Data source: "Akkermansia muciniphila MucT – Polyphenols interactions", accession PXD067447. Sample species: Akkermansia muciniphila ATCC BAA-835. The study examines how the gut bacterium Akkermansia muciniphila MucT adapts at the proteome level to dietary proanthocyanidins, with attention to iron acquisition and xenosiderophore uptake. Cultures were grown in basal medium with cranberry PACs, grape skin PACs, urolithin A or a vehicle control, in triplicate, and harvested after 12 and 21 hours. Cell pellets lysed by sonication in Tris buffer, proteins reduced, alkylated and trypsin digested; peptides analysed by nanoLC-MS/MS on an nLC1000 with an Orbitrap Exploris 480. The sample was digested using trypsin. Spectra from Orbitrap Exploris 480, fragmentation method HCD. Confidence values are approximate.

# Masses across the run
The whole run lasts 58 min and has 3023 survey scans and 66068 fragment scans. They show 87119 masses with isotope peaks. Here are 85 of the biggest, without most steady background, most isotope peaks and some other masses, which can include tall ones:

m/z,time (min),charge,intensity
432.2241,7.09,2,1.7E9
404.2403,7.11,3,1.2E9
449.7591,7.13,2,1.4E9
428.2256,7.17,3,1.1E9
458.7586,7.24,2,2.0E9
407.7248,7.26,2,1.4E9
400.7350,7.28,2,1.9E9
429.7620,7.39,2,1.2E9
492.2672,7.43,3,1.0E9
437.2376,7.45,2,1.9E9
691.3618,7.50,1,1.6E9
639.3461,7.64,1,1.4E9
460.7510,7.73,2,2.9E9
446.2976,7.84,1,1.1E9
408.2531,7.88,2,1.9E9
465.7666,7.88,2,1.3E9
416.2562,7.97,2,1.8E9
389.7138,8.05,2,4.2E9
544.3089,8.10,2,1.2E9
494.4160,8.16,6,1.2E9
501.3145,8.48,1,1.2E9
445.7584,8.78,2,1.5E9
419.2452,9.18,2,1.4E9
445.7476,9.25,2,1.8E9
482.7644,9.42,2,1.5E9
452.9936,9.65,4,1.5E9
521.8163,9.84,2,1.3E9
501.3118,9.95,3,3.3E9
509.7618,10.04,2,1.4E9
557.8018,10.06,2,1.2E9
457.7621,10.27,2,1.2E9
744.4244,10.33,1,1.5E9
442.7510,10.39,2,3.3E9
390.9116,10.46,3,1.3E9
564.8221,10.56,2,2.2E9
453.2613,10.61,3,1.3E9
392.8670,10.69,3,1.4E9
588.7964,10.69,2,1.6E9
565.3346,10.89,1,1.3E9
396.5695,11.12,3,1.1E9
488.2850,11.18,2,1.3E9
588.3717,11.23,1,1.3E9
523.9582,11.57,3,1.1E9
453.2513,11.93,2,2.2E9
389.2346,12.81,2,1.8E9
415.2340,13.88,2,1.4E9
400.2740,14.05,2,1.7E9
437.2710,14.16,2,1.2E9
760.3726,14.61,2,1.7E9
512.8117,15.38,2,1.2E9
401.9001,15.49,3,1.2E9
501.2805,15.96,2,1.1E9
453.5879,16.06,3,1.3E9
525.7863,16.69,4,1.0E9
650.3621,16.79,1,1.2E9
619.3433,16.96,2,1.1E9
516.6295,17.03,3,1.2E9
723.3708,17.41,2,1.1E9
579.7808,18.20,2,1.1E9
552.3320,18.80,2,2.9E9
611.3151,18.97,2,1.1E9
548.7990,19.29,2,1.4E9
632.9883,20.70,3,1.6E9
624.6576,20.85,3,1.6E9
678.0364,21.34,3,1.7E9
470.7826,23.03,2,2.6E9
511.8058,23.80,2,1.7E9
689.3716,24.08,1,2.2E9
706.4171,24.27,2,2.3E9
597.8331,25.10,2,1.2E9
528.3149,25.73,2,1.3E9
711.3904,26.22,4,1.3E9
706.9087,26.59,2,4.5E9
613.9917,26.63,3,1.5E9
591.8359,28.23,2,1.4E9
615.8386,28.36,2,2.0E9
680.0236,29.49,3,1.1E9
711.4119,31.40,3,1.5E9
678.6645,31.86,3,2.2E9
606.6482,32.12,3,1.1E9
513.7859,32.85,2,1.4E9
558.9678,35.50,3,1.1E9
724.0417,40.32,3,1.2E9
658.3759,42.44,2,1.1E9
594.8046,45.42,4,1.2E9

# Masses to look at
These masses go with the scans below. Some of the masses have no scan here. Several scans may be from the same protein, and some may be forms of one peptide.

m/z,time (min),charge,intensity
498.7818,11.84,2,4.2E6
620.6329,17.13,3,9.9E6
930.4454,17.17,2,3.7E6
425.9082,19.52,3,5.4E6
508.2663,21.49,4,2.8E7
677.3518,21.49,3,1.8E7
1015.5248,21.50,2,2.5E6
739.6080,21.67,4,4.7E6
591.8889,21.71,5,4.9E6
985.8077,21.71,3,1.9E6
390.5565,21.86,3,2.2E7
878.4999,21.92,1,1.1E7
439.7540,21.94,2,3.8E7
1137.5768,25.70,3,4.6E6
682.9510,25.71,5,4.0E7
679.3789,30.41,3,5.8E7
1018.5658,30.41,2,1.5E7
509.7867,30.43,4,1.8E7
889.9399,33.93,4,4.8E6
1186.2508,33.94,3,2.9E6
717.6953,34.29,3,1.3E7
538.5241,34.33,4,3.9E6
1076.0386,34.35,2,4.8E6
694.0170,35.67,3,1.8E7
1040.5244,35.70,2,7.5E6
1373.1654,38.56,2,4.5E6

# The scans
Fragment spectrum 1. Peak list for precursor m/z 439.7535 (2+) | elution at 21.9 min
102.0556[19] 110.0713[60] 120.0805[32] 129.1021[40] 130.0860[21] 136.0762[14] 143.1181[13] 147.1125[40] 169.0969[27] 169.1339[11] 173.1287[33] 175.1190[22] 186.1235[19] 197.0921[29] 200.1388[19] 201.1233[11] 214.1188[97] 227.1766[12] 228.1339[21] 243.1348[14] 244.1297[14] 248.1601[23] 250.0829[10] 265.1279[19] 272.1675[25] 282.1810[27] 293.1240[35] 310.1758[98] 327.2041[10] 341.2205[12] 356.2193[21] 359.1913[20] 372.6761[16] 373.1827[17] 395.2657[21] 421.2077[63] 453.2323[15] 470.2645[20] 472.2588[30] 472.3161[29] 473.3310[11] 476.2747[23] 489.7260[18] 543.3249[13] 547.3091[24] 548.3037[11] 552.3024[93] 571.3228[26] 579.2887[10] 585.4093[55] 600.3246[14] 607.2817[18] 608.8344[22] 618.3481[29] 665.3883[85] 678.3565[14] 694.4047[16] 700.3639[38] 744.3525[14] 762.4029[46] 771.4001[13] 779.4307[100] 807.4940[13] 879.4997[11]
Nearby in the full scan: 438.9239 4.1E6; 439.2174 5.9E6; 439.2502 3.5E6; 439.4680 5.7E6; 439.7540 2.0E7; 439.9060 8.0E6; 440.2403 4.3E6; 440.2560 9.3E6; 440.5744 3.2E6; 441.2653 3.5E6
First choice: VNIIEYK
ID confidence: high
Close rivals: n/a
From: Peptidase M43 pregnancy-associated plasma-A domain-containing protein (Amuc_1119, B2UR60)
Fragment annotation:
mz,ion
147.11,y1
310.18,y2
552.30,y4
665.39,y5
779.43,y6
214.12,b2
327.20,b3
129.10,y1-H2O
130.09,y1-NH3
421.21,y3-H2O
762.40,y6-NH3
197.09,b2-NH3
186.12,a2
341.22,int. NII
356.22,int. IIE
470.26,int. NIIE
102.06,immonium E
136.08,immonium Y
Further peaks fit a co-eluting peptide: SIRDVEAAVETK/3 at m/z 439.91, with b2 201.12, y2 248.16, y4 476.27, y5 547.31, b5 571.32, y6 618.35, b6 700.36, b7 771.40

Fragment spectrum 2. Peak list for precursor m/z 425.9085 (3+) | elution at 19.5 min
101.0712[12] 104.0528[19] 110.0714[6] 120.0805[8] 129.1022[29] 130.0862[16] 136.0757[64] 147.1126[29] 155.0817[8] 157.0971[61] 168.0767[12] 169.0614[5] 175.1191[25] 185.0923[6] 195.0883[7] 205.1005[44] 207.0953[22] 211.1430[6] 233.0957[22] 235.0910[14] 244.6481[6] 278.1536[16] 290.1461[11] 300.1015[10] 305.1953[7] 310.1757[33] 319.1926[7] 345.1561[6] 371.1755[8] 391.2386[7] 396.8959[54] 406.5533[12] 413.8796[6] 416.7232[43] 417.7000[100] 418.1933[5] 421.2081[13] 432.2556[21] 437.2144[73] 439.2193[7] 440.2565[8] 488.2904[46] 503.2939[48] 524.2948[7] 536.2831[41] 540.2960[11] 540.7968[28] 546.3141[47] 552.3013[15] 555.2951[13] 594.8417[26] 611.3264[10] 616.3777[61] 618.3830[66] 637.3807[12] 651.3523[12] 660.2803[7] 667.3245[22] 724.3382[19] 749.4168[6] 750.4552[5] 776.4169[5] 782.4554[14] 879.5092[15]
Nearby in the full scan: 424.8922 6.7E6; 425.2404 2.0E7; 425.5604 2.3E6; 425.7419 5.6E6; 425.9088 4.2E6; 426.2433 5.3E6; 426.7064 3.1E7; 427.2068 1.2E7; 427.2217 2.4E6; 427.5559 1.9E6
Compared with scan 1, this peptide measures about 397.21 Da heavier. The peaks in common include that scan's y1, y2 and y4. Moved by the same mass: scan 1's b2 to 611.33 (b6 here).
First choice: SPGRVNIIEYK
ID confidence: high
Close rivals: n/a
From: Peptidase M43 pregnancy-associated plasma-A domain-containing protein (Amuc_1119, B2UR60)
Fragment annotation:
mz,ion
147.11,y1
310.18,y2
439.22,y3
552.30,y4
546.31,y9²⁺
594.84,y10²⁺
396.90,y10³⁺
185.09,b2
611.33,b6
129.10,y1-H2O
130.09,y1-NH3
421.21,y3-H2O
157.10,a2
524.29,int. PGRVN
637.38,int. PGRVNI
136.08,immonium Y

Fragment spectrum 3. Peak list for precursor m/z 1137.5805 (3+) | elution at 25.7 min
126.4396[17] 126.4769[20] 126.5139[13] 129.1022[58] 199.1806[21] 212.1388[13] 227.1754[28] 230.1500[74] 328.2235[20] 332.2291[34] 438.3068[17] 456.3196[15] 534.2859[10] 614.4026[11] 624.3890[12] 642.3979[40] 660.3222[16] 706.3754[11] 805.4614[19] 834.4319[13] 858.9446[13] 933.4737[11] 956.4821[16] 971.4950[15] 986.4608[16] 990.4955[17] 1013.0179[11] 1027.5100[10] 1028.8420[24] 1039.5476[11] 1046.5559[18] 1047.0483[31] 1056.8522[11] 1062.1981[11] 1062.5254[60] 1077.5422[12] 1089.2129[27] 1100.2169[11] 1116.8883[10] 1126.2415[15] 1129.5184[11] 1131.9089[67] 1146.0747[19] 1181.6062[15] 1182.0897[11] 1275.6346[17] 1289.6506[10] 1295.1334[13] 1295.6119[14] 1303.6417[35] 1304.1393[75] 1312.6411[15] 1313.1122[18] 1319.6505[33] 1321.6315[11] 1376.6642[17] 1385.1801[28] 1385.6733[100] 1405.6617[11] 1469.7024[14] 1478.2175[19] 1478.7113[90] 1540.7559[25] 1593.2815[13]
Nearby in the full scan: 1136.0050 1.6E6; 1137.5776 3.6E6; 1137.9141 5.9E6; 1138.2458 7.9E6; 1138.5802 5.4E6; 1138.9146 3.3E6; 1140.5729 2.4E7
First choice: LLTKWYGGMAHELGHGLNLPHNHQTASDGKK
ID confidence: fairly high
Close rivals: n/a
From: Peptidase M43 pregnancy-associated plasma-A domain-containing protein (Amuc_1119, B2UR60)
Fragment annotation:
mz,ion
332.23,y3
534.29,y5
706.38,y7
834.43,y8
971.50,y9
1319.65,y12
660.32,y12²⁺
858.94,y16²⁺
1303.64,y25²⁺
1385.18,y26²⁺
1478.22,y27²⁺
227.18,b2
328.22,b3
456.32,b4
642.40,b5
805.46,b6
1046.56,b19²⁺
129.10,y1-H2O
1295.13,y25-NH3²⁺
1376.66,y26-NH3²⁺
1469.70,y27-NH3²⁺
438.31,b4-H2O
624.39,b5-H2O
1540.76,b14-NH3
199.18,a2
614.40,a5
1131.91,p-NH3³⁺
1047.05,b19²⁺ M+1
1304.14,y25²⁺ M+1

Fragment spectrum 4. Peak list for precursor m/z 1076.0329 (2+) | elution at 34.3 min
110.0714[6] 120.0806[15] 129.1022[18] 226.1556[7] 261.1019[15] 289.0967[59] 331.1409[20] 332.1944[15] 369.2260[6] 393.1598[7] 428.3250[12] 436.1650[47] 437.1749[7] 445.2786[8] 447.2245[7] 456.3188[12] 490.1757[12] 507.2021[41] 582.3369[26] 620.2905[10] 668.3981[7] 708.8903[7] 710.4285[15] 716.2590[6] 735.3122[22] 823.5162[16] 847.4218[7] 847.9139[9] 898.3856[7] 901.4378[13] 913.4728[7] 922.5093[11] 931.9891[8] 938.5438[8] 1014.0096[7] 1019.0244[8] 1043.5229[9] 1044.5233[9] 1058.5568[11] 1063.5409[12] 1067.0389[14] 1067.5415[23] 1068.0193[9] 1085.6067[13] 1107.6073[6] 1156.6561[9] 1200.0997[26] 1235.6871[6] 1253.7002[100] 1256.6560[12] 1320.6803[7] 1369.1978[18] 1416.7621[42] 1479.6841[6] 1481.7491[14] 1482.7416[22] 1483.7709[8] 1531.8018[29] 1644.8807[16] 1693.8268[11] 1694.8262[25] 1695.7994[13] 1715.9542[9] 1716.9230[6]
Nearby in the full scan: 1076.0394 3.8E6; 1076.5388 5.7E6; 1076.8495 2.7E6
First choice: NC(pam)FALDYPAFDIKHLGQK
ID confidence: fairly high
Close rivals: n/a
From: Peptidase M43 pregnancy-associated plasma-A domain-containing protein (Amuc_1119, B2UR60)
Fragment annotation:
mz,ion
332.19,y3
445.28,y4
582.34,y5
710.43,y6
823.52,y7
938.54,y8
1085.61,y9
1156.66,y10
1253.70,y11
1416.76,y12
708.89,y12²⁺
1531.80,y13
1644.88,y14
931.99,y16²⁺
1019.02,y17²⁺
289.10,b2
436.17,b3
507.20,b4
620.29,b5
735.31,b6
898.39,b7
129.10,y1-H2O
1235.69,y11-H2O
490.18,b4-NH3
901.44,b15-H2O²⁺
261.10,a2
1067.04,p-H2O²⁺
1067.54,p-NH3²⁺
393.16,int. C(pam)FA
447.22,int. FALD
110.07,immonium H
120.08,immonium F

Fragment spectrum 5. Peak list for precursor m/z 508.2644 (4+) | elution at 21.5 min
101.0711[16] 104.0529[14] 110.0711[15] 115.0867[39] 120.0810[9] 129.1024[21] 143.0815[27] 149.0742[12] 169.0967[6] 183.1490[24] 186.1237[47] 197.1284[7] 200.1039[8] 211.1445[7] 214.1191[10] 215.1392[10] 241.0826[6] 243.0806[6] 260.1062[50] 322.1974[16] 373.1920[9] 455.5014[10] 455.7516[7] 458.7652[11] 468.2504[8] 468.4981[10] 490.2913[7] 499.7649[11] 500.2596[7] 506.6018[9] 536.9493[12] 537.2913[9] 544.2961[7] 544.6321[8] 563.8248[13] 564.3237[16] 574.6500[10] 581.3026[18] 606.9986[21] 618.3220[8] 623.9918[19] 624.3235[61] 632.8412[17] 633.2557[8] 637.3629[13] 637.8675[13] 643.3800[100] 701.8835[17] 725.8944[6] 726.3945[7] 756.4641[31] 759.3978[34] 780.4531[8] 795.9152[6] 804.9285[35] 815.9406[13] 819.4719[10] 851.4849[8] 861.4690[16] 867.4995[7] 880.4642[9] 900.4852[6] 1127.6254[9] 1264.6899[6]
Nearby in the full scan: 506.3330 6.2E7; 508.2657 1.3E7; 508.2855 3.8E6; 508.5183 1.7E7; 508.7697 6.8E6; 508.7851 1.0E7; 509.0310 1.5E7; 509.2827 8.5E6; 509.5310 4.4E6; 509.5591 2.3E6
First choice: AAQELDEFFKAHPDRKK
ID confidence: fairly high
Close rivals: n/a
From: Peptidase M43 pregnancy-associated plasma-A domain-containing protein (Amuc_1119, B2UR60)
Fragment annotation:
mz,ion
643.38,y5
322.20,y5²⁺
780.45,y6
851.48,y7
490.29,y8²⁺
563.82,y9²⁺
637.36,y10²⁺
701.88,y11²⁺
759.40,y12²⁺
506.60,y12³⁺
815.94,y13²⁺
544.30,y13³⁺
880.46,y14²⁺
143.08,b2
129.10,y1-H2O
115.09,a2
101.07,immonium Q
110.07,immonium H
120.08,immonium F
544.63,y13³⁺ M+1
564.32,y9²⁺ M+1
637.87,y10²⁺ M+1

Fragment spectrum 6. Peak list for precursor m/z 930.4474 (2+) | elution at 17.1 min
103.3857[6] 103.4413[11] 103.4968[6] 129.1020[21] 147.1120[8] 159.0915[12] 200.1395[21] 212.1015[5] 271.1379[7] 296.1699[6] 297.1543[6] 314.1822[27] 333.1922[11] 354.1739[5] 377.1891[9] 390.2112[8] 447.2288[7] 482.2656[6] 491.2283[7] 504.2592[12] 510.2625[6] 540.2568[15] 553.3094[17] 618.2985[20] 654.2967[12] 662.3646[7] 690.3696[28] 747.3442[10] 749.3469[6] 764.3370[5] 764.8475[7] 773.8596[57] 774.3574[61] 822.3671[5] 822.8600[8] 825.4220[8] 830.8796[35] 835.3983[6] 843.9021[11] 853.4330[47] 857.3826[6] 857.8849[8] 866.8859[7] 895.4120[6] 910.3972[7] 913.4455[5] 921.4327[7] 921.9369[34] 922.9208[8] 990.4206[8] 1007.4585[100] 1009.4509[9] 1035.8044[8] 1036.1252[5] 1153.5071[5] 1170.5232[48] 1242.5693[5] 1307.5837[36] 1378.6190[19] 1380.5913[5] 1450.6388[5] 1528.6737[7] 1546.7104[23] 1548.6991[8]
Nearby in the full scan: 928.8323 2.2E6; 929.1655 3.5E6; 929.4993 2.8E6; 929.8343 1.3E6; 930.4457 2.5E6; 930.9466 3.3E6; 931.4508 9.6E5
First choice: AKNPAAHYPYENGGGWK
ID confidence: high
Close rivals: n/a
From: Peptidase M43 pregnancy-associated plasma-A domain-containing protein (Amuc_1119, B2UR60)
Fragment annotation:
mz,ion
147.11,y1
333.19,y2
390.21,y3
447.23,y4
504.26,y5
618.30,y6
747.34,y7
910.40,y8
1007.46,y9
1170.52,y10
1307.58,y11
654.30,y11²⁺
1378.62,y12
1546.71,y14
773.86,y14²⁺
830.88,y15²⁺
200.14,b2
314.18,b3
482.27,b5
553.31,b6
690.37,b7
853.43,b8
857.38,b16²⁺
129.10,y1-H2O
990.42,y9-NH3
1153.51,y10-NH3
764.85,y14-H2O²⁺
822.37,y15-NH3²⁺
296.17,b3-H2O
297.15,b3-NH3
921.43,p-H2O²⁺
921.94,p-NH3²⁺
212.10,int. NP
540.26,int. PAAHY
159.09,immonium W
774.36,y14²⁺ M+1
857.88,b16²⁺ M+1

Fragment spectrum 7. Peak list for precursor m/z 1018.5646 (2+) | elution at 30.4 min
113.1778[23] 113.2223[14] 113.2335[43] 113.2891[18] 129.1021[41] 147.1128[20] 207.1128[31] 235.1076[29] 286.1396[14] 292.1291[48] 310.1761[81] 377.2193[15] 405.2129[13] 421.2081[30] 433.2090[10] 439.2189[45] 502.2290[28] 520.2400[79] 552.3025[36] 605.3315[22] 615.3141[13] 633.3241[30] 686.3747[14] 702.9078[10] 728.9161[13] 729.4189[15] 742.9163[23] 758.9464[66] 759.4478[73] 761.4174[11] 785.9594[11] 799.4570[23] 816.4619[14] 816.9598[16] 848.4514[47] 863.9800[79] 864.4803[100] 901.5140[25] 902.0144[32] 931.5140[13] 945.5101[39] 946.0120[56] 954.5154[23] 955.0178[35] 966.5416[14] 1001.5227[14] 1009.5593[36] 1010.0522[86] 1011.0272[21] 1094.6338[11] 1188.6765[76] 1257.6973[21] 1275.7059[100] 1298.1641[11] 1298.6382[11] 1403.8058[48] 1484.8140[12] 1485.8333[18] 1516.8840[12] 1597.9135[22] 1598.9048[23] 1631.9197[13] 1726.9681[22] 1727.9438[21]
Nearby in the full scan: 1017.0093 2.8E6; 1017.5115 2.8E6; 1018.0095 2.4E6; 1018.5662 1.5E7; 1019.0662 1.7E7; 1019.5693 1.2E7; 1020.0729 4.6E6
Relative to scan 2, this peptide measures about 760.41 Da heavier. The peaks in common include scan 2's y1, y2, y3 and y4. Moved by the same mass: scan 2's b2 to 945.51 (b9 here).
First choice: SFGLDIKSPGRVNIIEYK
ID confidence: high
Close rivals: n/a
From: Peptidase M43 pregnancy-associated plasma-A domain-containing protein (Amuc_1119, B2UR60)
Fragment annotation:
mz,ion
147.11,y1
310.18,y2
439.22,y3
552.30,y4
1188.68,y10
1275.71,y11
1403.81,y12
1516.88,y13
758.95,y13²⁺
1631.92,y14
816.46,y14²⁺
901.51,y16²⁺
235.11,b2
292.13,b3
405.21,b4
520.24,b5
633.32,b6
761.42,b7
848.45,b8
945.51,b9
1257.70,b12
686.37,b13²⁺
1484.81,b14
742.92,b14²⁺
1597.91,b15
799.46,b15²⁺
863.98,b16²⁺
129.10,y1-H2O
421.21,y3-H2O
864.48,y15-NH3²⁺
966.54,y17-NH3²⁺
502.23,b5-H2O
615.31,b6-H2O
207.11,a2
377.22,a4
605.33,a6
1009.56,p-H2O²⁺
1010.05,p-NH3²⁺
286.14,int. GLD
433.21,int. FGLD
759.45,y13²⁺ M+1
816.96,y14²⁺ M+1
902.01,y16²⁺ M+1
1598.90,b15 M+1

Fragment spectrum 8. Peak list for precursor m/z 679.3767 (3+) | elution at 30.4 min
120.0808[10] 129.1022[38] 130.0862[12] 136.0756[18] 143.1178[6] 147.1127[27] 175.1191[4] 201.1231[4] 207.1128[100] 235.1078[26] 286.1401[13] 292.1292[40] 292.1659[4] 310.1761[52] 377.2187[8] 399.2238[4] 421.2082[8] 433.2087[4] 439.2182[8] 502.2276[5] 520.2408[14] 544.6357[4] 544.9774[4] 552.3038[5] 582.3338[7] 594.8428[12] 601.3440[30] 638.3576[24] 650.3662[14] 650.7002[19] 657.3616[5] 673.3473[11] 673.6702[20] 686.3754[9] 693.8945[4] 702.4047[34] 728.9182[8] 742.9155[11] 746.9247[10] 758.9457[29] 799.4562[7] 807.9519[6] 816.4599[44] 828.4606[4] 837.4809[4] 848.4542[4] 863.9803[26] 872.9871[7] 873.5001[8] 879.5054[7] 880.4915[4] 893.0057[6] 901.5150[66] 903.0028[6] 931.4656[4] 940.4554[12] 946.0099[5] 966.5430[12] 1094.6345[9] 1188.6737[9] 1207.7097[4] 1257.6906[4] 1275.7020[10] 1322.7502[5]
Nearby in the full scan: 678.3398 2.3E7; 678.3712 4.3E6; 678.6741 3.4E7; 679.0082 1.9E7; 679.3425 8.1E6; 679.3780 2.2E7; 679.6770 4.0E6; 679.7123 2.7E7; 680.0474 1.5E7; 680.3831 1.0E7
Same neutral mass as scan 7, in a different charge state and at about the same time. Recurring here: that scan's y2, y3, y4, y10, y11, y13²⁺, y14²⁺ and y16²⁺.
First choice: SFGLDIKSPGRVNIIEYK
ID confidence: high
Close rivals: n/a
From: Peptidase M43 pregnancy-associated plasma-A domain-containing protein (Amuc_1119, B2UR60)
Fragment annotation:
mz,ion
147.11,y1
310.18,y2
439.22,y3
552.30,y4
1188.67,y10
594.84,y10²⁺
1275.70,y11
638.36,y11²⁺
702.40,y12²⁺
758.95,y13²⁺
816.46,y14²⁺
582.33,y15³⁺
901.52,y16²⁺
601.34,y16³⁺
650.37,y17³⁺
235.11,b2
292.13,b3
520.24,b5
848.45,b8
1257.69,b12
686.38,b13²⁺
742.92,b14²⁺
799.46,b15²⁺
863.98,b16²⁺
129.10,y1-H2O
130.09,y1-NH3
292.17,y2-H2O
421.21,y3-H2O
693.89,y12-NH3²⁺
807.95,y14-NH3²⁺
893.01,y16-NH3²⁺
502.23,b5-H2O
207.11,a2
286.14,int. GLD
399.22,int. GLDI
433.21,int. FGLD
120.08,immonium F
136.08,immonium Y
650.70,y17³⁺ M+1

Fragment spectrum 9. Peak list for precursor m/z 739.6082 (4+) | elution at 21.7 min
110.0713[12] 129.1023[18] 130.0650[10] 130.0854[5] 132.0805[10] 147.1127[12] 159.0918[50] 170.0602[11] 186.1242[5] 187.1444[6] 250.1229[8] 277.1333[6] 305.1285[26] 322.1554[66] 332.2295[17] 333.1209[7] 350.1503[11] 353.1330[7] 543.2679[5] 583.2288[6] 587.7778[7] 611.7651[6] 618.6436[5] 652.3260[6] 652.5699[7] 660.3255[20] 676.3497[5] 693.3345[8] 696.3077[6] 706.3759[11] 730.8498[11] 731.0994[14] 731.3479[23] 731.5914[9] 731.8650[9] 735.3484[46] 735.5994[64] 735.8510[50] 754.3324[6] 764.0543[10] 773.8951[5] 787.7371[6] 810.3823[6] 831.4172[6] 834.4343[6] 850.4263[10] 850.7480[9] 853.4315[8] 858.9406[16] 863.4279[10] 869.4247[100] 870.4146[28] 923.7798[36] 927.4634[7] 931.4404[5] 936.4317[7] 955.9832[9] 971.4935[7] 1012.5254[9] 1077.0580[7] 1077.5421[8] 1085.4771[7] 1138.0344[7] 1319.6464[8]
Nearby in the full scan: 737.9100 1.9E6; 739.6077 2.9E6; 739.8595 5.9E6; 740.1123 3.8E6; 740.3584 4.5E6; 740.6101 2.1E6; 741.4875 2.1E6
Compared with scan 3, this peptide measures about 455.32 Da lighter. The peaks in common include scan 3's y3, y7, y8, y9, y12, y12²⁺ and y16²⁺. Shifted by that mass: that scan's b6 to 350.15 (b2 here).
First choice: WYGGMAHELGHGLNLPHNHQTASDGKK
ID confidence: high
Close rivals: n/a
From: Peptidase M43 pregnancy-associated plasma-A domain-containing protein (Amuc_1119, B2UR60)
Fragment annotation:
mz,ion
147.11,y1
332.23,y3
706.38,y7
834.43,y8
971.49,y9
543.27,y10²⁺
1319.65,y12
660.33,y12²⁺
773.90,y14²⁺
858.94,y16²⁺
927.46,y17²⁺
618.64,y17³⁺
955.98,y18²⁺
1012.53,y19²⁺
1077.06,y20²⁺
764.05,y21³⁺
787.74,y22³⁺
831.42,y23³⁺
850.43,y24³⁺
869.42,y25³⁺
652.33,y25⁴⁺
923.78,y26³⁺
350.15,b2
129.10,y1-H2O
130.09,y1-NH3
810.38,b15-NH3²⁺
322.16,a2
735.35,p-NH3⁴⁺
186.12,int. GK
110.07,immonium H
159.09,immonium W
735.60,p-NH3⁴⁺ M+1
735.85,p-NH3⁴⁺ M+2

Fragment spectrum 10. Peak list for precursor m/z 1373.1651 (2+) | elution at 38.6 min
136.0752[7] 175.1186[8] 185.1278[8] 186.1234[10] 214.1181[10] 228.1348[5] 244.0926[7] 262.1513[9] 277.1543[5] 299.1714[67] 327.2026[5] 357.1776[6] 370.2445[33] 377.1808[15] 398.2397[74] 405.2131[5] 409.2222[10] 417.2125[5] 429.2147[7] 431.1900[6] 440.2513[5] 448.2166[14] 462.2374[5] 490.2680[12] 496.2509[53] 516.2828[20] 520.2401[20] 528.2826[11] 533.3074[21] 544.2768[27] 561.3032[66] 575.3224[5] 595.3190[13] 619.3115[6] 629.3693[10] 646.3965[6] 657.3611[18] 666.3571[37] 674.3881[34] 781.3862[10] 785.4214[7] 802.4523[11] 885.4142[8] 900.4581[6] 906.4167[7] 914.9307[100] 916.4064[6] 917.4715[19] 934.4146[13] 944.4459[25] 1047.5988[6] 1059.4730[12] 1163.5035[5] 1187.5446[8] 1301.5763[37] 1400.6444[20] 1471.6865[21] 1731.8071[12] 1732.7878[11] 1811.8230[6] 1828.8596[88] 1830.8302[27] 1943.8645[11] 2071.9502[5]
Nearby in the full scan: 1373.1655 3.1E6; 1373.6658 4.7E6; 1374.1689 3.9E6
First choice: ALNVYIQDPPYAVNQDYDAVSFSR
ID confidence: high
Close rivals: n/a
From: Peptidase M43 pregnancy-associated plasma-A domain-containing protein (Amuc_1119, B2UR60)
Fragment annotation:
mz,ion
175.12,y1
262.15,y2
409.22,y3
496.25,y4
595.32,y5
666.36,y6
781.39,y7
944.45,y8
1059.47,y9
1187.54,y10
1301.58,y11
1400.64,y12
1471.69,y13
1731.81,y15
1828.86,y16
914.93,y16²⁺
1943.86,y17
2071.95,y18
185.13,b2
299.17,b3
398.24,b4
561.30,b5
674.39,b6
802.45,b7
917.47,b8
1811.82,y16-NH3
906.42,y16-NH3²⁺
544.28,b5-NH3
657.36,b6-NH3
785.42,b7-NH3
370.24,a4
533.31,a5
646.40,a6
186.12,int. NV-CO
214.12,int. NV
228.13,int. LN
244.09,int. QD
277.15,int. YI
327.20,int. LNV
357.18,int. IQD
377.18,int. NVY
405.21,int. YIQ
429.21,int. PPYA
448.22,int. YAVN
490.27,int. LNVY
520.24,int. YIQD
528.28,int. PPYAV
136.08,immonium Y

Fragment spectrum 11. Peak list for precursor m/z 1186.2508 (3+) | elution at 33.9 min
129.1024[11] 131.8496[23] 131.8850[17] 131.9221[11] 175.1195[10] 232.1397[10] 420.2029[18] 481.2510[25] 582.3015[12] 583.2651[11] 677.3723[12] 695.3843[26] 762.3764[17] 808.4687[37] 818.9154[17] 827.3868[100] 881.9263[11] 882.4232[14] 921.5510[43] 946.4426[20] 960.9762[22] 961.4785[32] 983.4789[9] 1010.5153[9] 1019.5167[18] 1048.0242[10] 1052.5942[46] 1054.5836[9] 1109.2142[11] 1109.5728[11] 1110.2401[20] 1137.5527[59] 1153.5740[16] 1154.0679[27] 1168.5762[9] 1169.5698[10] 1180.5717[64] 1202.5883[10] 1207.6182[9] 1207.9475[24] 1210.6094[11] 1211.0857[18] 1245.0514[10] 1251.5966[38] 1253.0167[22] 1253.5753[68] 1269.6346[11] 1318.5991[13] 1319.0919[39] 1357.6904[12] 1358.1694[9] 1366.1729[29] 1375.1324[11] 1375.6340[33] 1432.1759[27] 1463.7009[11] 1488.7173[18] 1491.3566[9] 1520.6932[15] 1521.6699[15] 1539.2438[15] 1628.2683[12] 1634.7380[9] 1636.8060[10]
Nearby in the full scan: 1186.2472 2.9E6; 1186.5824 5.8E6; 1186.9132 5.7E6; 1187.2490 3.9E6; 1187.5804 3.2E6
First choice: KSQHTLIIMPTWNDEKNGPDNPGGVPFYGMGR
ID confidence: fairly high
Close rivals: n/a
From: Peptidase M43 pregnancy-associated plasma-A domain-containing protein (Amuc_1119, B2UR60)
Fragment annotation:
mz,ion
175.12,y1
232.14,y2
420.20,y4
583.27,y5
827.39,y7
983.48,y9
1137.55,y11
1251.60,y12
1520.69,y15
1634.74,y16
881.93,y17²⁺
946.44,y18²⁺
1318.60,y24²⁺
1375.13,y25²⁺
481.25,b4
582.30,b5
695.38,b6
808.47,b7
921.55,b8
1052.59,b9
1153.57,b20²⁺
677.37,b6-H2O
1180.57,p-NH3³⁺
882.42,y17²⁺ M+1
1154.07,b20²⁺ M+1
1375.63,y25²⁺ M+1

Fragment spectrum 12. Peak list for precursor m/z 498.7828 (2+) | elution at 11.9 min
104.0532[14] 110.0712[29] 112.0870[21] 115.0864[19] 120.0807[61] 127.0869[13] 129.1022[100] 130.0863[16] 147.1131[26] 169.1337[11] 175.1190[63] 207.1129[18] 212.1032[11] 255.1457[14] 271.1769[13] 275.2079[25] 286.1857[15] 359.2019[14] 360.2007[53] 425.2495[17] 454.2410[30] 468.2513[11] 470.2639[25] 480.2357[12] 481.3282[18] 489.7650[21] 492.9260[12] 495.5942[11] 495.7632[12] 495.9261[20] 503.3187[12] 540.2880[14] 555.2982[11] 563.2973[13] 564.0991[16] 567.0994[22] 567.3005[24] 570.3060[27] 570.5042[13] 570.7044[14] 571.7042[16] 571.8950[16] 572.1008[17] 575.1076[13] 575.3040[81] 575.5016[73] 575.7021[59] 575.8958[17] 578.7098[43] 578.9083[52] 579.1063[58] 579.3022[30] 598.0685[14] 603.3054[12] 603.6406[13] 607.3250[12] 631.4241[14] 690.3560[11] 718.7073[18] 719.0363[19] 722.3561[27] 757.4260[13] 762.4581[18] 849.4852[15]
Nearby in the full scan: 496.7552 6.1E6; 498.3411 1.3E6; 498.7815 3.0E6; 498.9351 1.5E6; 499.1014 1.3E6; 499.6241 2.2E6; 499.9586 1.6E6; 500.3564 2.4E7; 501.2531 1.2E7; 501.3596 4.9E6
First choice: FSMKIDKK
ID confidence: high
Close rivals: n/a
From: Peptidase M43 pregnancy-associated plasma-A domain-containing protein (Amuc_1119, B2UR60)
Fragment annotation:
mz,ion
147.11,y1
275.21,y2
503.32,y4
631.42,y5
762.46,y6
849.49,y7
425.25,y7²⁺
607.33,b5
722.36,b6
129.10,y1-H2O
130.09,y1-NH3
207.11,a2
104.05,immonium M
120.08,immonium F

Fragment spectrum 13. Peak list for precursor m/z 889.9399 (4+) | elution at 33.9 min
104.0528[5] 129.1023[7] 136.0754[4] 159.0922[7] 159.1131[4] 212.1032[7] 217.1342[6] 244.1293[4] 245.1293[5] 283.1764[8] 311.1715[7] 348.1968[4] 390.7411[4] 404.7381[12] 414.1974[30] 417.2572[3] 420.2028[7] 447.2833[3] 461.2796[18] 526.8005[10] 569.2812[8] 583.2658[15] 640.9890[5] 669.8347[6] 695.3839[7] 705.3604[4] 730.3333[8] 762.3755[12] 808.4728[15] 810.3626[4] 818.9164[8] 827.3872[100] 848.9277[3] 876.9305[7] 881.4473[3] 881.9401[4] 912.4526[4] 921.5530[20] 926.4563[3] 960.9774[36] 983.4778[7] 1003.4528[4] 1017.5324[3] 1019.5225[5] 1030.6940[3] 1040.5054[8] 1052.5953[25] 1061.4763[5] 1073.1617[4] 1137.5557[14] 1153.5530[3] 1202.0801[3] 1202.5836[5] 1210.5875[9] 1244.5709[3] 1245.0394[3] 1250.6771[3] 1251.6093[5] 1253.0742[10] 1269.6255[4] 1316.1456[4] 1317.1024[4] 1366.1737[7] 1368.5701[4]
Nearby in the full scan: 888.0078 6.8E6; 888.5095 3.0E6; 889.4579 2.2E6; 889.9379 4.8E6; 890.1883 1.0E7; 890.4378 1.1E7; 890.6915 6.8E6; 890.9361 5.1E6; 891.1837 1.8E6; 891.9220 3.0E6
The same neutral mass as scan 11, at another charge and at about the same time. Recurring here: scan 11's b7, b8, b9, y4, y5, y7, y9 and y11.
First choice: KSQHTLIIMPTWNDEKNGPDNPGGVPFYGMGR
ID confidence: fairly high
Close rivals: n/a
From: Peptidase M43 pregnancy-associated plasma-A domain-containing protein (Amuc_1119, B2UR60)
Fragment annotation:
mz,ion
420.20,y4
583.27,y5
730.33,y6
827.39,y7
414.20,y7²⁺
926.46,y8
983.48,y9
1040.51,y10
1137.56,y11
569.28,y11²⁺
1253.07,y23²⁺
695.38,b6
348.20,b6²⁺
808.47,b7
404.74,b7²⁺
921.55,b8
461.28,b8²⁺
1052.60,b9
526.80,b9²⁺
1210.59,b21²⁺
1316.15,b24²⁺
810.36,y7-NH3
1202.08,b21-NH3²⁺
212.10,int. NP
217.13,int. PF-CO
245.13,int. PF
311.17,int. PGGV
104.05,immonium M
136.08,immonium Y
159.09,immonium W
1202.58,b21-NH3²⁺ M+1

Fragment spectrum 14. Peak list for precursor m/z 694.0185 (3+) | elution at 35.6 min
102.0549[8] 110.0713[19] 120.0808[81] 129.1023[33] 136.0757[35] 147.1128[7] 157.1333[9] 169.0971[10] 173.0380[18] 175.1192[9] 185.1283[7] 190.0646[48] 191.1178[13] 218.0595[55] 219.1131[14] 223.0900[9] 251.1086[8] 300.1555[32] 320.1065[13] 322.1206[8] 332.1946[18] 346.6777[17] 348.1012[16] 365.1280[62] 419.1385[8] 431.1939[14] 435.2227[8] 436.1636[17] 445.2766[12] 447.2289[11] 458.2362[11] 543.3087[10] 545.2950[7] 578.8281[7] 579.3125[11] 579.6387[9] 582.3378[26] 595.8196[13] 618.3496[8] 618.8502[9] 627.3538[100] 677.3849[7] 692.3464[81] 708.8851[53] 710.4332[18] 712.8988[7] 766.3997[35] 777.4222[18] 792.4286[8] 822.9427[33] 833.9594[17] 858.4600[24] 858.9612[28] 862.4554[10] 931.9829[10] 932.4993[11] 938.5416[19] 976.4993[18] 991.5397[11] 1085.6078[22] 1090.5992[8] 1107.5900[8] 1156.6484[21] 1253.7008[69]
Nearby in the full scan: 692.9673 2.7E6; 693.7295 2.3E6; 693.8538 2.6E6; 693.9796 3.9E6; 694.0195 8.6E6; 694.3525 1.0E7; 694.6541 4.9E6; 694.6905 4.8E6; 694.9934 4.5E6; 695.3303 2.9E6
Relative to scan 4, this peptide measures about 71.02 Da lighter. Recurring here: scan 4's y4, y5, y6, y8, y9, y10, y11 and y12²⁺.
First choice: NCFALDYPAFDIKHLGQK
ID confidence: high
Close rivals: n/a
From: Peptidase M43 pregnancy-associated plasma-A domain-containing protein (Amuc_1119, B2UR60)
Fragment annotation:
mz,ion
147.11,y1
332.19,y3
445.28,y4
582.34,y5
710.43,y6
938.54,y8
1085.61,y9
543.31,y9²⁺
1156.65,y10
578.83,y10²⁺
1253.70,y11
627.35,y11²⁺
708.89,y12²⁺
766.40,y13²⁺
822.94,y14²⁺
858.46,y15²⁺
218.06,b2
365.13,b3
436.16,b4
129.10,y1-H2O
618.35,y11-H2O²⁺
348.10,b3-NH3
419.14,b4-NH3
190.06,a2
157.13,int. AL-CO
169.10,int. PA
185.13,int. AL
191.12,int. FA-CO
219.11,int. FA
300.16,int. ALD
322.12,int. CFA
431.19,int. PAFD
110.07,immonium H
120.08,immonium F
136.08,immonium Y
618.85,y11-H2O²⁺ M+1
858.96,y15²⁺ M+1

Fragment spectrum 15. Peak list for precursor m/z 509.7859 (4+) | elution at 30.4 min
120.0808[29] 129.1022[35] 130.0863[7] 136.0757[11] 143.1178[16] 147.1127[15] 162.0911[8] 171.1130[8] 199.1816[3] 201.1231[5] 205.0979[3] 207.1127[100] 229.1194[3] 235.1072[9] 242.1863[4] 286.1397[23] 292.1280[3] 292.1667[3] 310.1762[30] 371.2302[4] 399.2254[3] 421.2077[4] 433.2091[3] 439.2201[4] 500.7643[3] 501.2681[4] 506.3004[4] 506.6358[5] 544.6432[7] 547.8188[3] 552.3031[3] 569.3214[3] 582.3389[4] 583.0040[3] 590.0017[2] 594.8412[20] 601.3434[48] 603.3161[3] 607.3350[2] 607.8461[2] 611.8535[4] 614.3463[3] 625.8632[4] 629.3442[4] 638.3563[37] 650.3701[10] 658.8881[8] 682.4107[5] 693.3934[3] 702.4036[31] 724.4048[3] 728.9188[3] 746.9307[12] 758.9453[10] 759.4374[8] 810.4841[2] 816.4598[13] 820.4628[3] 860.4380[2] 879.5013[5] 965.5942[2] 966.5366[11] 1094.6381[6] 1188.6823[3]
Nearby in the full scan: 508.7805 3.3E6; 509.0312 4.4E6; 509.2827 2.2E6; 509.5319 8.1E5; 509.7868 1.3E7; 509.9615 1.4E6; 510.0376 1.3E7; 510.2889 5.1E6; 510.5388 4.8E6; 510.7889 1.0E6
Same neutral mass as scan 7, at another charge and at about the same time. Shared peaks include that scan's b3, y1, y2, y3, y4, y10, y13²⁺ and y14²⁺.
First choice: SFGLDIKSPGRVNIIEYK
ID confidence: high
Close rivals: n/a
From: Peptidase M43 pregnancy-associated plasma-A domain-containing protein (Amuc_1119, B2UR60)
Fragment annotation:
mz,ion
147.11,y1
310.18,y2
439.22,y3
552.30,y4
1188.68,y10
594.84,y10²⁺
638.36,y11²⁺
702.40,y12²⁺
758.95,y13²⁺
506.30,y13³⁺
816.46,y14²⁺
544.64,y14³⁺
582.34,y15³⁺
601.34,y16³⁺
650.37,y17³⁺
235.11,b2
292.13,b3
129.10,y1-H2O
130.09,y1-NH3
292.17,y2-H2O
421.21,y3-H2O
693.39,y12-H2O²⁺
966.54,y17-NH3²⁺
207.11,a2
143.12,int. GL-CO
171.11,int. GL
201.12,int. LD-CO
205.10,int. FG
229.12,int. LD
242.19,int. IK
286.14,int. GLD
399.23,int. GLDI
433.21,int. FGLD
120.08,immonium F
136.08,immonium Y
506.64,y13³⁺ M+1

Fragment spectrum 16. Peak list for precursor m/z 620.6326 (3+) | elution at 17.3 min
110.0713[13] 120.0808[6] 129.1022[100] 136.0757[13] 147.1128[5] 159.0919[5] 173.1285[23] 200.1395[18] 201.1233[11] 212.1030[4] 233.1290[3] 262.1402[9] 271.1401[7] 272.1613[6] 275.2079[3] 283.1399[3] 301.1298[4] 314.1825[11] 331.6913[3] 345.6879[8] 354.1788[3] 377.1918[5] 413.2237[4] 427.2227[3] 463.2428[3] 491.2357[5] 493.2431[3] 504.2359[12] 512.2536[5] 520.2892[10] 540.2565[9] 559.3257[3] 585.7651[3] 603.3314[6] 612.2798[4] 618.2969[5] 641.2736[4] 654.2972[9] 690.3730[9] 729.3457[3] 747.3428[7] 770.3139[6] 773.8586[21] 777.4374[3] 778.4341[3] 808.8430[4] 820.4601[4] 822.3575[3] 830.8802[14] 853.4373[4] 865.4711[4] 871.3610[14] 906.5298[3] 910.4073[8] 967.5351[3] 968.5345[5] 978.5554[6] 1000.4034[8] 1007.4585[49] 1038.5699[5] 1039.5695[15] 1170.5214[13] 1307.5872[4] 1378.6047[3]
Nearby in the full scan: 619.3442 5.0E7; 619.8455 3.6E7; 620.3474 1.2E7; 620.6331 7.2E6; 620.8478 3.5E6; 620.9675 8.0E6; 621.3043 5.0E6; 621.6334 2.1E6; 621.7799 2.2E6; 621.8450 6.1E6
Same neutral mass as scan 6, in a different charge state and at about the same time. The peaks in common include scan 6's y7, y8, y9, y10, y11, y11²⁺, y14²⁺ and y15²⁺.
First choice: AKNPAAHYPYENGGGWK
ID confidence: high
Close rivals: n/a
From: Peptidase M43 pregnancy-associated plasma-A domain-containing protein (Amuc_1119, B2UR60)
Fragment annotation:
mz,ion
147.11,y1
618.30,y6
747.34,y7
910.41,y8
1007.46,y9
504.24,y9²⁺
1170.52,y10
585.77,y10²⁺
1307.59,y11
654.30,y11²⁺
773.86,y14²⁺
830.88,y15²⁺
200.14,b2
314.18,b3
690.37,b7
345.69,b7²⁺
853.44,b8
427.22,b8²⁺
129.10,y1-H2O
233.13,b5-NH3²⁺
212.10,int. NP
283.14,int. NPA
301.13,int. HY
354.18,int. NPAA
377.19,int. PAAH
540.26,int. PAAHY
110.07,immonium H
136.08,immonium Y
159.09,immonium W

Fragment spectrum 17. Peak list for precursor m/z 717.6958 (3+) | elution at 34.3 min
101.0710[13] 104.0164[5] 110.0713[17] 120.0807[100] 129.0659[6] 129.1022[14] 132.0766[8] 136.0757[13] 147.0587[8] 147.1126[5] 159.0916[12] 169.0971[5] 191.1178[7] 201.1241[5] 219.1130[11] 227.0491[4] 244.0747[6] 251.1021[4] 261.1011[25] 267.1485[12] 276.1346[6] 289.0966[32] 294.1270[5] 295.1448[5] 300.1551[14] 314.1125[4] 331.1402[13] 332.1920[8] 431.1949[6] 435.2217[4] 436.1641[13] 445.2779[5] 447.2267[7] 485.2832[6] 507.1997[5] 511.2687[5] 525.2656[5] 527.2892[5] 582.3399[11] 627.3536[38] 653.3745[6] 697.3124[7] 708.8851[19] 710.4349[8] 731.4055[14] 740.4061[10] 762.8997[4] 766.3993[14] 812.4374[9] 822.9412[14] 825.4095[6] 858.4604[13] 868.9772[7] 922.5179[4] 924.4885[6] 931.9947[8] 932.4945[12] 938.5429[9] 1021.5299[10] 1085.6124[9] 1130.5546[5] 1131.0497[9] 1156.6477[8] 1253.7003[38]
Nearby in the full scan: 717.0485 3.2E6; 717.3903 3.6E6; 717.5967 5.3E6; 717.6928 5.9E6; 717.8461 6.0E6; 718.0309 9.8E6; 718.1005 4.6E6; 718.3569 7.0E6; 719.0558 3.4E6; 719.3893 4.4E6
Same neutral mass as scan 4, at another charge and at about the same time. Shared peaks include that scan's y5, y6, y8, y9, y10, y11, y12²⁺ and y16²⁺.
First choice: NC(pam)FALDYPAFDIKHLGQK
ID confidence: medium
Close rivals: n/a
From: Peptidase M43 pregnancy-associated plasma-A domain-containing protein (Amuc_1119, B2UR60), if the peptide is right
Fragment annotation:
mz,ion
147.11,y1
332.19,y3
445.28,y4
582.34,y5
710.43,y6
938.54,y8
1085.61,y9
1156.65,y10
1253.70,y11
627.35,y11²⁺
708.89,y12²⁺
766.40,y13²⁺
822.94,y14²⁺
858.46,y15²⁺
931.99,y16²⁺
289.10,b2
436.16,b3
507.20,b4
129.10,y1-H2O
261.10,a2
169.10,int. PA
191.12,int. FA-CO
219.11,int. FA
300.16,int. ALD
431.19,int. PAFD
447.23,int. FALD
101.07,immonium Q
110.07,immonium H
120.08,immonium F
136.08,immonium Y
932.49,y16²⁺ M+1

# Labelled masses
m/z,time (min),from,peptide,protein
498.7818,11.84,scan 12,FSMKIDKK,Peptidase M43 pregnancy-associated plasma-A domain-containing protein (B2UR60)
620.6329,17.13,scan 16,AKNPAAHYPYENGGGWK,Peptidase M43 pregnancy-associated plasma-A domain-containing protein (B2UR60)
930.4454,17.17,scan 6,AKNPAAHYPYENGGGWK,Peptidase M43 pregnancy-associated plasma-A domain-containing protein (B2UR60)
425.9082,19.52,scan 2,SPGRVNIIEYK,Peptidase M43 pregnancy-associated plasma-A domain-containing protein (B2UR60)
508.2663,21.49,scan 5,AAQELDEFFKAHPDRKK,Peptidase M43 pregnancy-associated plasma-A domain-containing protein (B2UR60)
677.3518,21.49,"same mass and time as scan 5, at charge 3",AAQELDEFFKAHPDRKK,Peptidase M43 pregnancy-associated plasma-A domain-containing protein (B2UR60)
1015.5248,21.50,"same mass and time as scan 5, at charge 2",AAQELDEFFKAHPDRKK,Peptidase M43 pregnancy-associated plasma-A domain-containing protein (B2UR60)
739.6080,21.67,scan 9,WYGGMAHELGHGLNLPHNHQTASDGKK,Peptidase M43 pregnancy-associated plasma-A domain-containing protein (B2UR60)
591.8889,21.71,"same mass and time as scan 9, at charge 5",WYGGMAHELGHGLNLPHNHQTASDGKK,Peptidase M43 pregnancy-associated plasma-A domain-containing protein (B2UR60)
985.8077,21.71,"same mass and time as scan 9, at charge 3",WYGGMAHELGHGLNLPHNHQTASDGKK,Peptidase M43 pregnancy-associated plasma-A domain-containing protein (B2UR60)
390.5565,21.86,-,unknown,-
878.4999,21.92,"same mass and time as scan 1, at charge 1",VNIIEYK,Peptidase M43 pregnancy-associated plasma-A domain-containing protein (B2UR60)
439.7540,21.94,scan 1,VNIIEYK,Peptidase M43 pregnancy-associated plasma-A domain-containing protein (B2UR60)
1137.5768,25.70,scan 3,LLTKWYGGMAHELGHGLNLPHNHQTASDGKK,Peptidase M43 pregnancy-associated plasma-A domain-containing protein (B2UR60)
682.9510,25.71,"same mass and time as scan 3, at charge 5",LLTKWYGGMAHELGHGLNLPHNHQTASDGKK,Peptidase M43 pregnancy-associated plasma-A domain-containing protein (B2UR60)
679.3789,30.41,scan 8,SFGLDIKSPGRVNIIEYK,Peptidase M43 pregnancy-associated plasma-A domain-containing protein (B2UR60)
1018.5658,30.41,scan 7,SFGLDIKSPGRVNIIEYK,Peptidase M43 pregnancy-associated plasma-A domain-containing protein (B2UR60)
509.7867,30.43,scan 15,SFGLDIKSPGRVNIIEYK,Peptidase M43 pregnancy-associated plasma-A domain-containing protein (B2UR60)
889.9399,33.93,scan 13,KSQHTLIIMPTWNDEKNGPDNPGGVPFYGMGR,Peptidase M43 pregnancy-associated plasma-A domain-containing protein (B2UR60)
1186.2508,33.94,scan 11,KSQHTLIIMPTWNDEKNGPDNPGGVPFYGMGR,Peptidase M43 pregnancy-associated plasma-A domain-containing protein (B2UR60)
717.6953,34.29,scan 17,NC(pam)FALDYPAFDIKHLGQK (uncertain),"Peptidase M43 pregnancy-associated plasma-A domain-containing protein (B2UR60), if the peptide is right"
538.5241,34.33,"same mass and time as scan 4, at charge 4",NC(pam)FALDYPAFDIKHLGQK,Peptidase M43 pregnancy-associated plasma-A domain-containing protein (B2UR60)
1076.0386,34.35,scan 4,NC(pam)FALDYPAFDIKHLGQK,Peptidase M43 pregnancy-associated plasma-A domain-containing protein (B2UR60)
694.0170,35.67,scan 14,NCFALDYPAFDIKHLGQK,Peptidase M43 pregnancy-associated plasma-A domain-containing protein (B2UR60)
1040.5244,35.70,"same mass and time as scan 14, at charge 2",NCFALDYPAFDIKHLGQK,Peptidase M43 pregnancy-associated plasma-A domain-containing protein (B2UR60)
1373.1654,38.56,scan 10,ALNVYIQDPPYAVNQDYDAVSFSR,Peptidase M43 pregnancy-associated plasma-A domain-containing protein (B2UR60)

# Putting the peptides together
- Scans 1, 2, 3, 4, 5, 6, 7, 8, 9, 10, 11, 12, 13, 14, 15 and 16: 11 peptides of Peptidase M43 pregnancy-associated plasma-A domain-containing protein (Amuc_1119, B2UR60). These scans cover residues 89-189, 195-225, 302-325 and 334-341 of its 385 residues. Scan 17 may belong here too.